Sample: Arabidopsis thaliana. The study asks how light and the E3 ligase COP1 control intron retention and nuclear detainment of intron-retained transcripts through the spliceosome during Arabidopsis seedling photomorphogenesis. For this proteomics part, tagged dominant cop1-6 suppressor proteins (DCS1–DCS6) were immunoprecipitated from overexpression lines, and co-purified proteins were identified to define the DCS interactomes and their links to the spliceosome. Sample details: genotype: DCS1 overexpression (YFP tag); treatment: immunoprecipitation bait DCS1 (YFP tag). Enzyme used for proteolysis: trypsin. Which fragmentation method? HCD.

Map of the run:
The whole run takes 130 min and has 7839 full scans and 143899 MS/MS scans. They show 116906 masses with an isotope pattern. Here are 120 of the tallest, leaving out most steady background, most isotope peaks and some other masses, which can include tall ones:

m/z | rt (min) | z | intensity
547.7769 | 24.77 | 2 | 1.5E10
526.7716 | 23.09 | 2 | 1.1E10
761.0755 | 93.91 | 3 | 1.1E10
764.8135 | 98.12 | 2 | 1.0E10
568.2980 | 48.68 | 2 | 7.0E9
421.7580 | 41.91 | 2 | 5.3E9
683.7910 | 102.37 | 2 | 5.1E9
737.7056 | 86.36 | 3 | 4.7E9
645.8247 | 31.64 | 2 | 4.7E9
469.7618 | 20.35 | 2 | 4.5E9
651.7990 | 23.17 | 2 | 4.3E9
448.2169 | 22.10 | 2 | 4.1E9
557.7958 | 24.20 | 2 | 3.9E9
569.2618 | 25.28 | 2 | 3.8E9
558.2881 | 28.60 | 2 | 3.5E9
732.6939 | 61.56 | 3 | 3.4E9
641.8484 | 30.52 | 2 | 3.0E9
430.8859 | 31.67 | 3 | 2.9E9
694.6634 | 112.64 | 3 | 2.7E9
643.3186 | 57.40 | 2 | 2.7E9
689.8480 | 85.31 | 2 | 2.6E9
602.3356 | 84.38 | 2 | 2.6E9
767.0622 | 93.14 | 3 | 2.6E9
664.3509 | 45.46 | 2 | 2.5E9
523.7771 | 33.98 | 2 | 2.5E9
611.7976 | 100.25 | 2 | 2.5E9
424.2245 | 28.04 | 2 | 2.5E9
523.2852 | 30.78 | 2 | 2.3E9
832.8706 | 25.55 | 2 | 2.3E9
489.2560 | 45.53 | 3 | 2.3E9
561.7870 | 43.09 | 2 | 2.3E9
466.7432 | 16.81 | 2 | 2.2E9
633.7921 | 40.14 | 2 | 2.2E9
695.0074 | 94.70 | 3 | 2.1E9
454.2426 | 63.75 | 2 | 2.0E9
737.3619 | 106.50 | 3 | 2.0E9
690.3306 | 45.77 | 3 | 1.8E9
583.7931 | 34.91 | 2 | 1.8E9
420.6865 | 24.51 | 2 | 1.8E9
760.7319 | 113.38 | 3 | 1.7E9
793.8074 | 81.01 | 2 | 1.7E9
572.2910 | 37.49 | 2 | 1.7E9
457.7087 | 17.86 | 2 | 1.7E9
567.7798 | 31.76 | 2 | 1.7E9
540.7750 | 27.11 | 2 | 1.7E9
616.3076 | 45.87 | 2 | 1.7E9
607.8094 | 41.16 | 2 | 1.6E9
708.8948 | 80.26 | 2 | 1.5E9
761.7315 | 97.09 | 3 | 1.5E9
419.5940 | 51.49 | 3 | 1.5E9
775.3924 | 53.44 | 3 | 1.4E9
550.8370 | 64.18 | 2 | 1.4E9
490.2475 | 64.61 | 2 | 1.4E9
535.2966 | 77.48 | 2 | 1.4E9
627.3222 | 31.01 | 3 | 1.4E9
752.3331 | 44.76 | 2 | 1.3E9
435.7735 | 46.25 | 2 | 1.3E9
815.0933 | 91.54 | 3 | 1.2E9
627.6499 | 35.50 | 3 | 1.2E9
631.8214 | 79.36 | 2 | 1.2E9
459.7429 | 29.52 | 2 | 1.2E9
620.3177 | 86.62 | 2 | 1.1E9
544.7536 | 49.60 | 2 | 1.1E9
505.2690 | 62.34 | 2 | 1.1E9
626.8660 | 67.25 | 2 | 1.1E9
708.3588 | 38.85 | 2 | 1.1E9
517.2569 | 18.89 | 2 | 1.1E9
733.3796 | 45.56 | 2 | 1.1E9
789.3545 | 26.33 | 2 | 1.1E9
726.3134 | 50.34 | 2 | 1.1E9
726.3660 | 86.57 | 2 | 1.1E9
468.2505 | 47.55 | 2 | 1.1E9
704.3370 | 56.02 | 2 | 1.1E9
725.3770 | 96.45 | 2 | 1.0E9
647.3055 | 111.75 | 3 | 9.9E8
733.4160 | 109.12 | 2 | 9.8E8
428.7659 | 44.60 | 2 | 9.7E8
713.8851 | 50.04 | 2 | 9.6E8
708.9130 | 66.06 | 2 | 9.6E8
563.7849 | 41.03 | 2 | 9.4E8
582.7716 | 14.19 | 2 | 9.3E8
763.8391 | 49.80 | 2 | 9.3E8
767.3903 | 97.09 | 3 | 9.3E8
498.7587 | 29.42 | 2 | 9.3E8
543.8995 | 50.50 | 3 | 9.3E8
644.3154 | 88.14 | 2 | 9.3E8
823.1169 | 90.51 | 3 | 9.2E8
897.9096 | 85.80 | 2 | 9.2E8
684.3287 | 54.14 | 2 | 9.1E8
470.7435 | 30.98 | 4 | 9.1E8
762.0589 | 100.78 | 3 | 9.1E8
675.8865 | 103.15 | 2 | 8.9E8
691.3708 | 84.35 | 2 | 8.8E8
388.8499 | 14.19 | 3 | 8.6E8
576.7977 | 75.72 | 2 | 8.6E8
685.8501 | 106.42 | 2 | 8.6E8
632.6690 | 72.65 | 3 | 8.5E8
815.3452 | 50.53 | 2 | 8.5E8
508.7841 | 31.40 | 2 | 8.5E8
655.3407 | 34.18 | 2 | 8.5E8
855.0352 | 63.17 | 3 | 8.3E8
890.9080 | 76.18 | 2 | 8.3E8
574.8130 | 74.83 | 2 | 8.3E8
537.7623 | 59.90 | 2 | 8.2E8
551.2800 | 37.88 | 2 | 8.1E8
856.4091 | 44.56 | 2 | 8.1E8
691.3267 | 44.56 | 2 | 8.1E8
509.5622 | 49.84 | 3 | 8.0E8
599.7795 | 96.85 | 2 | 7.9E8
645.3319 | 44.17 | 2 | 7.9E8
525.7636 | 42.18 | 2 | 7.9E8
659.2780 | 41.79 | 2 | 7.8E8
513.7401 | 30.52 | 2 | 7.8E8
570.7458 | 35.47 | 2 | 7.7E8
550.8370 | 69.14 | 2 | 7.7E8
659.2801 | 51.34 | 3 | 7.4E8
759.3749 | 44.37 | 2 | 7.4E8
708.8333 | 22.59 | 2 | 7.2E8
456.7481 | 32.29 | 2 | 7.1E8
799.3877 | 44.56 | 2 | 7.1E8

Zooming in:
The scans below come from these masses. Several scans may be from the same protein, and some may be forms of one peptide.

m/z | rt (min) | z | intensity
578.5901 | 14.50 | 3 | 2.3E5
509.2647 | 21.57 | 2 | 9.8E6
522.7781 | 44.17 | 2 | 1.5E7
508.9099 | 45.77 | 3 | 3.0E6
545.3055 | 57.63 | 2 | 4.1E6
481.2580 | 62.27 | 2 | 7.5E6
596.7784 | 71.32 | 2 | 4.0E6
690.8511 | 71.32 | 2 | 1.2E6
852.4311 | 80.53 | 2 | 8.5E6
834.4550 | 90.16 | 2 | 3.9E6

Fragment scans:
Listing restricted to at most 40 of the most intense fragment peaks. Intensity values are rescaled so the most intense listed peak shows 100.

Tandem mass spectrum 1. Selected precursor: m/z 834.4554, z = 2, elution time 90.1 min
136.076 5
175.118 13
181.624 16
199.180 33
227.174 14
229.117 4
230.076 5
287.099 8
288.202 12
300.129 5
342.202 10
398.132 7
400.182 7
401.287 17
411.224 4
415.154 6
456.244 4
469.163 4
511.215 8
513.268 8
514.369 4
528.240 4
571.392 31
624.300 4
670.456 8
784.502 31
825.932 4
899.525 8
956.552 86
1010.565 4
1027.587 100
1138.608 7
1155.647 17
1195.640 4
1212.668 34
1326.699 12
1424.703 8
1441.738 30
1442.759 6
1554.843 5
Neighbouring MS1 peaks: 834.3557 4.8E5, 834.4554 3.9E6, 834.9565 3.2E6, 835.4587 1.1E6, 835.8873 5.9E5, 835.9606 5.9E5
Leading candidate: ILDNGQAGDNVGLLLR
Certainty: 99%
Runners-up: n/a
From: Elongation factor Tu, mitochondrial (TUFA, Q9ZT91)
Explained peaks:
| m/z | ion |
|---|---|
| 175.118 | y1 |
| 199.180 | a2 |
| 227.174 | b2 |
| 229.117 | int. LD |
| 230.076 | int. DN |
| 287.099 | int. DNG |
| 288.202 | y2 |
| 300.129 | int. NGQ |
| 342.202 | b3 |
| 400.182 | int. LDNG |
| 401.287 | y3 |
| 415.154 | int. DNGQ |
| 456.244 | b4 |
| 513.268 | b5 |
| 514.369 | y4 |
| 571.392 | y5 |
| 624.300 | b6-NH3 |
| 670.456 | y6 |
| 784.502 | y7 |
| 899.525 | y8 |
| 956.552 | y9 |
| 1010.565 | y10-NH3 |
| 1027.587 | y10 |
| 1138.608 | y11-NH3 |
| 1155.647 | y11 |
| 1195.640 | y12-NH3 |
| 1212.668 | y12 |
| 1326.699 | y13 |
| 1424.703 | y14-NH3 |
| 1441.738 | y14 |

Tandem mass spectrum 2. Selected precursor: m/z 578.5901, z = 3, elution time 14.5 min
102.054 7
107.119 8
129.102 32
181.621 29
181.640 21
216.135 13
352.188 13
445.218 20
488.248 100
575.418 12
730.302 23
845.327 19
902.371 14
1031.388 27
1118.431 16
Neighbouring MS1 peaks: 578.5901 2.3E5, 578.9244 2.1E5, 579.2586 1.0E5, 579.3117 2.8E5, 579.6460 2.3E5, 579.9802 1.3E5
Leading candidate: DRVEDDDGESKPSER
Certainty: 90%
Runners-up: n/a
From: Protein CTR9 homolog (VIP6, B5X0I6)
Explained peaks:
| m/z | ion |
|---|---|
| 102.054 | imm E |
| 216.135 | int. SK |
| 352.188 | y6²⁺ |
| 445.218 | y8²⁺ |
| 488.248 | y4 |
| 730.302 | b6 |
| 845.327 | b7 |
| 1031.388 | b9 |
| 1118.431 | b10 |

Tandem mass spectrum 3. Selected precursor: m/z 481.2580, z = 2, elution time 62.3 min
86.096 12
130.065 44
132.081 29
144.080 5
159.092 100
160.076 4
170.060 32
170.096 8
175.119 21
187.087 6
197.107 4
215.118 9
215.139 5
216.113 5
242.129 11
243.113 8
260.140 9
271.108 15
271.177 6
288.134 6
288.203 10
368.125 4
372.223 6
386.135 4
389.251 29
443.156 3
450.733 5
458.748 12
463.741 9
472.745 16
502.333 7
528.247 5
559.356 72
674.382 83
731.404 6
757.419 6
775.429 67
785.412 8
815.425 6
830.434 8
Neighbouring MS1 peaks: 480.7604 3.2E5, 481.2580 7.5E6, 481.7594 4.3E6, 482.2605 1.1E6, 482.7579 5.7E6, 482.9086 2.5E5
Leading candidate: WTDGLTLR
Certainty: 99%
Runners-up: n/a
From: 26S proteasome non-ATPase regulatory subunit 14 homolog (RPN11, Q9LT08)
Explained peaks:
| m/z | ion |
|---|---|
| 86.096 | imm L/I |
| 159.092 | imm W |
| 175.119 | y1 |
| 215.139 | int. LT |
| 260.140 | a2 |
| 271.177 | y2-NH3 |
| 288.134 | b2 |
| 288.203 | y2 |
| 372.223 | y3-NH3 |
| 389.251 | y3 |
| 472.745 | precursor-NH3²⁺ |
| 502.333 | y4 |
| 559.356 | y5 |
| 674.382 | y6 |
| 757.419 | y7-H2O |
| 775.429 | y7 |

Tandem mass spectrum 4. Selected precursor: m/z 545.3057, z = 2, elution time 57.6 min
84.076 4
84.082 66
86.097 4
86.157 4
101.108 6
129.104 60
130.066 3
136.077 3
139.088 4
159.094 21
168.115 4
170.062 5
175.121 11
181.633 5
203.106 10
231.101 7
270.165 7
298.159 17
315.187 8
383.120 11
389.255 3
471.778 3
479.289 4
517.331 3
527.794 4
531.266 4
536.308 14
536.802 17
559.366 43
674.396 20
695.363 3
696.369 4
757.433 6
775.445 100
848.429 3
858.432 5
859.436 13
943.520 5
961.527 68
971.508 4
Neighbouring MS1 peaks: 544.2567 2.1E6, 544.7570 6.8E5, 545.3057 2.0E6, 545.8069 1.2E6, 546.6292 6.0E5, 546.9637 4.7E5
Relative to scan 3, this peptide measures about 128.10 Da heavier. Shared peaks include scan 3's y1, y3, y5, y6 and y7.
Leading candidate: KWTDGLTLR
Certainty: 99%
Runners-up: n/a
From: 26S proteasome non-ATPase regulatory subunit 14 homolog (RPN11, Q9LT08)
Explained peaks:
| m/z | ion |
|---|---|
| 84.082 | imm K-NH3 |
| 86.097 | imm L/I |
| 101.108 | a1 |
| 159.094 | imm W |
| 175.121 | y1 |
| 298.159 | b2-NH3 |
| 315.187 | b2 |
| 389.255 | y3 |
| 531.266 | b4 |
| 536.308 | precursor-H2O²⁺ |
| 536.802 | precursor-NH3²⁺ |
| 559.366 | y5 |
| 674.396 | y6 |
| 757.433 | y7-H2O |
| 775.445 | y7 |
| 943.520 | y8-H2O |
| 961.527 | y8 |

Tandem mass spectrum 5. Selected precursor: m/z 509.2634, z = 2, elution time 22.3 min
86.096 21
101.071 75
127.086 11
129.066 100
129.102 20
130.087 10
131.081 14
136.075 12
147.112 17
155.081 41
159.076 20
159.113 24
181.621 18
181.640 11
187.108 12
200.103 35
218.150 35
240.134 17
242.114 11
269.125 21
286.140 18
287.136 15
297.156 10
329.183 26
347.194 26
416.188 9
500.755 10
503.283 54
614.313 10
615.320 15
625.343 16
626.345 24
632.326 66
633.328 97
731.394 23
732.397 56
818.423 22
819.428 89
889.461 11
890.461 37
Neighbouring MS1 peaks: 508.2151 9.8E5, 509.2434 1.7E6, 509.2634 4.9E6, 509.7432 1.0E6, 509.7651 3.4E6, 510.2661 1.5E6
Leading candidate: GAASVEGVEAK
Certainty: 99%
Runners-up: n/a
From: NAD(P)H dehydrogenase (quinone) FQR1 (FQR1, Q9LSQ5)
Explained peaks:
| m/z | ion |
|---|---|
| 101.071 | a2 |
| 129.066 | b2 |
| 129.102 | y1-H2O |
| 130.087 | y1-NH3 |
| 131.081 | int. AS-CO |
| 147.112 | y1 |
| 159.076 | int. AS |
| 159.113 | int. SV-CO |
| 187.108 | int. SV |
| 200.103 | b3 |
| 218.150 | y2 |
| 269.125 | b4-H2O |
| 286.140 | int. VEG |
| 287.136 | b4 |
| 329.183 | y3-H2O |
| 347.194 | y3 |
| 500.755 | precursor-NH3²⁺ |
| 503.283 | y5 |
| 614.313 | y6-H2O |
| 632.326 | y6 |
| 731.394 | y7 |
| 818.423 | y8 |
| 889.461 | y9 |

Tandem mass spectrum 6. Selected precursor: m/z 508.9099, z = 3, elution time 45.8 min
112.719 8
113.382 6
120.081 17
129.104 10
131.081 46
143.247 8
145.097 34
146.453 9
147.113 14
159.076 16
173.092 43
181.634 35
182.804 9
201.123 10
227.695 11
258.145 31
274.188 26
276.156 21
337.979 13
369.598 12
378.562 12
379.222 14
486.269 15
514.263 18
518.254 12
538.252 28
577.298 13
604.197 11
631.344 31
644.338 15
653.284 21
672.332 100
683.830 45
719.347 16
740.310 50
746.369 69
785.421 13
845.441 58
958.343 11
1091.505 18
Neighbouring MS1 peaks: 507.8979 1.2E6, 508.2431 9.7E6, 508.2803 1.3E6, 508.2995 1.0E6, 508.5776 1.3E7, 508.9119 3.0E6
Leading candidate: SAVREEISDFDEK
Certainty: 99%
Runners-up: n/a
From: Protein TAB2 homolog, chloroplastic (ATAB2, Q9SFB3)
Explained peaks:
| m/z | ion |
|---|---|
| 120.081 | imm F |
| 129.104 | y1-H2O |
| 131.081 | a2 |
| 147.113 | y1 |
| 159.076 | b2 |
| 201.123 | int. IS |
| 258.145 | b3 |
| 276.156 | y2 |
| 514.263 | int. VREE |
| 538.252 | y4 |
| 644.338 | a6 |
| 653.284 | y5 |
| 672.332 | b6 |
| 683.830 | y11²⁺ |
| 719.347 | y12²⁺ |
| 740.310 | y6 |
| 785.421 | b7 |

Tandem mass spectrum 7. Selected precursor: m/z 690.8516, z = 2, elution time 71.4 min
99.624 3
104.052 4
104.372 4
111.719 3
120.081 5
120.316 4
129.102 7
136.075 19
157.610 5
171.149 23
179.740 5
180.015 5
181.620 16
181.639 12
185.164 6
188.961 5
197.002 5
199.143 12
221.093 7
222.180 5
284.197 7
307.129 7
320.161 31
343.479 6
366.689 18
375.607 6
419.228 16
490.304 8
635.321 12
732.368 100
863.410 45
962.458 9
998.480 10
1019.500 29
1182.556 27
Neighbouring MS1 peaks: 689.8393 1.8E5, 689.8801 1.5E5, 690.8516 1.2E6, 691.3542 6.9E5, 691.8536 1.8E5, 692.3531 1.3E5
Leading candidate: VVYGVMPPEAYR
Certainty: 99%
Runners-up: n/a
From: Coproporphyrinogen-III oxidase 1, chloroplastic (CPX1, Q9LR75)
Explained peaks:
| m/z | ion |
|---|---|
| 104.052 | imm M |
| 136.075 | imm Y |
| 171.149 | a2 |
| 199.143 | b2 |
| 221.093 | int. YG |
| 320.161 | int. VYG |
| 366.689 | y6²⁺ |
| 419.228 | b4 |
| 635.321 | y5 |
| 732.368 | y6 |
| 863.410 | y7 |
| 962.458 | y8 |
| 1019.500 | y9 |
| 1182.556 | y10 |

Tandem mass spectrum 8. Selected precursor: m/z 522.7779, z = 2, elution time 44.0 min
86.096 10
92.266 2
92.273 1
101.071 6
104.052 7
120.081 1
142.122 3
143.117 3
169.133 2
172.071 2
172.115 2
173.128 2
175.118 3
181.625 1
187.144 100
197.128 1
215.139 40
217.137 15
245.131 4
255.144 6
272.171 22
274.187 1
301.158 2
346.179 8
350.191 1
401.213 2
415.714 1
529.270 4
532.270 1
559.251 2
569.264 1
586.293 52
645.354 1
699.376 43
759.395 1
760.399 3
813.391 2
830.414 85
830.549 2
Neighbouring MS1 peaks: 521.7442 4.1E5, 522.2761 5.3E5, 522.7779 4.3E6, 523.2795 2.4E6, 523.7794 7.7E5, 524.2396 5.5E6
Leading candidate: TIMLGQEPR
Certainty: 99%
Runners-up: n/a
From: 26S proteasome non-ATPase regulatory subunit 14 homolog (RPN11, Q9LT08)
Explained peaks:
| m/z | ion |
|---|---|
| 86.096 | imm L/I |
| 101.071 | imm Q |
| 104.052 | imm M |
| 175.118 | y1 |
| 187.144 | a2 |
| 197.128 | b2-H2O |
| 215.139 | b2 |
| 217.137 | int. IM-CO |
| 245.131 | int. IM |
| 255.144 | y2-NH3 |
| 272.171 | y2 |
| 346.179 | b3 |
| 350.191 | y6²⁺ |
| 401.213 | y3 |
| 415.714 | y7²⁺ |
| 529.270 | y4 |
| 569.264 | y5-NH3 |
| 586.293 | y5 |
| 699.376 | y6 |
| 813.391 | y7-NH3 |
| 830.414 | y7 |

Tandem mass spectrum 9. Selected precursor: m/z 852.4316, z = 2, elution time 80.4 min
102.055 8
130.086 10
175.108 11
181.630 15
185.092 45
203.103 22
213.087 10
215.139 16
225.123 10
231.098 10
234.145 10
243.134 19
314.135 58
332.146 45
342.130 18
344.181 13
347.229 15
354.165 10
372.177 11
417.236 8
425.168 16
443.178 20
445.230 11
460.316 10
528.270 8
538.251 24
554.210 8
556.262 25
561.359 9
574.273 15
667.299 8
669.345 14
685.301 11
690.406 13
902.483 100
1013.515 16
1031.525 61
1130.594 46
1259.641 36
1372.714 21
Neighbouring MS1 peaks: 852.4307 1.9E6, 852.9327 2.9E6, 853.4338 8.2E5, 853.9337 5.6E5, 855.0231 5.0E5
Leading candidate: TTELEVEPDETILSK
Certainty: 99%
Runners-up: n/a
From: Ferredoxin C 1, chloroplastic (FDC1, O23344)
Explained peaks:
| m/z | ion |
|---|---|
| 102.055 | imm E |
| 130.086 | y1-NH3 |
| 175.108 | a2 |
| 185.092 | b2-H2O |
| 203.103 | b2 |
| 213.087 | int. PD |
| 215.139 | int. TI |
| 225.123 | int. EL-H2O |
| 231.098 | int. TE |
| 234.145 | y2 |
| 243.134 | int. EL |
| 314.135 | b3-H2O |
| 332.146 | b3 |
| 342.130 | int. EPD |
| 344.181 | int. TEL |
| 347.229 | y3 |
| 354.165 | int. ELE-H2O |
| 372.177 | int. ELE |
| 417.236 | a4 |
| 443.178 | int. PDET |
| 445.230 | b4 |
| 460.316 | y4 |
| 556.262 | b5-H2O |
| 561.359 | y5 |
| 574.273 | b5 |
| 669.345 | int. PDETIL |
| 690.406 | y6 |
| 902.483 | y8 |
| 1013.515 | y9-H2O |
| 1031.525 | y9 |
| 1130.594 | y10 |
| 1259.641 | y11 |
| 1372.714 | y12 |

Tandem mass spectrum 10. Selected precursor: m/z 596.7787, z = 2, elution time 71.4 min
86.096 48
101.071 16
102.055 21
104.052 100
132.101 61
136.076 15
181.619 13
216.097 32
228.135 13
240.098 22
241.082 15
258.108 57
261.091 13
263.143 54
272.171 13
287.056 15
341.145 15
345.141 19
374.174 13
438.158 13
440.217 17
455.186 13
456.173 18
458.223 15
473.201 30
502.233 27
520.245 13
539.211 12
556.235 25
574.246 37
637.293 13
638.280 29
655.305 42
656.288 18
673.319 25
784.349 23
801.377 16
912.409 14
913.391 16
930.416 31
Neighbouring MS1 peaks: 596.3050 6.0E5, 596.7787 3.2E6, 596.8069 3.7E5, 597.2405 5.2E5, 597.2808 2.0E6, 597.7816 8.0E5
Leading candidate: TNEQTVQEML
Certainty: 99%
Runners-up: n/a
From: 26S proteasome non-ATPase regulatory subunit 14 homolog (RPN11, Q9LT08)
Explained peaks:
| m/z | ion |
|---|---|
| 86.096 | imm L/I |
| 101.071 | imm Q |
| 102.055 | imm E |
| 104.052 | imm M |
| 132.101 | y1 |
| 216.097 | b2 |
| 228.135 | int. VQ |
| 240.098 | int. EQ-H2O |
| 258.108 | int. EQ |
| 261.091 | int. EM |
| 263.143 | y2 |
| 345.141 | b3 |
| 374.174 | y3-H2O |
| 455.186 | b4-H2O |
| 456.173 | b4-NH3 |
| 458.223 | int. EQTV |
| 473.201 | b4 |
| 502.233 | y4-H2O |
| 520.245 | y4 |
| 556.235 | b5-H2O |
| 574.246 | b5 |
| 655.305 | b6-H2O |
| 656.288 | b6-NH3 |
| 673.319 | b6 |
| 784.349 | b7-NH3 |
| 801.377 | b7 |
| 912.409 | b8-H2O |
| 913.391 | b8-NH3 |
| 930.416 | b8 |

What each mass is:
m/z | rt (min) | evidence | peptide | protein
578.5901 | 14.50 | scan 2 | DRVEDDDGESKPSER | VIP6
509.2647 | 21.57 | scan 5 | GAASVEGVEAK | FQR1
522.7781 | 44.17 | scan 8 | TIMLGQEPR | RPN11
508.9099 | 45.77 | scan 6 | SAVREEISDFDEK | ATAB2
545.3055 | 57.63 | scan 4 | KWTDGLTLR | RPN11
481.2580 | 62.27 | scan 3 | WTDGLTLR | RPN11
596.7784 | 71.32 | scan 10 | TNEQTVQEML | RPN11
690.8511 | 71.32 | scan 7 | VVYGVMPPEAYR | CPX1
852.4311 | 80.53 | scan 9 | TTELEVEPDETILSK | FDC1
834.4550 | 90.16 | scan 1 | ILDNGQAGDNVGLLLR | TUFA

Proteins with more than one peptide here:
- Scans 3, 4, 8 and 10: 4 peptides of 26S proteasome non-ATPase regulatory subunit 14 homolog (RPN11, Q9LT08). These scans cover residues 166-174, 223-231 and 239-248 of its 308 residues.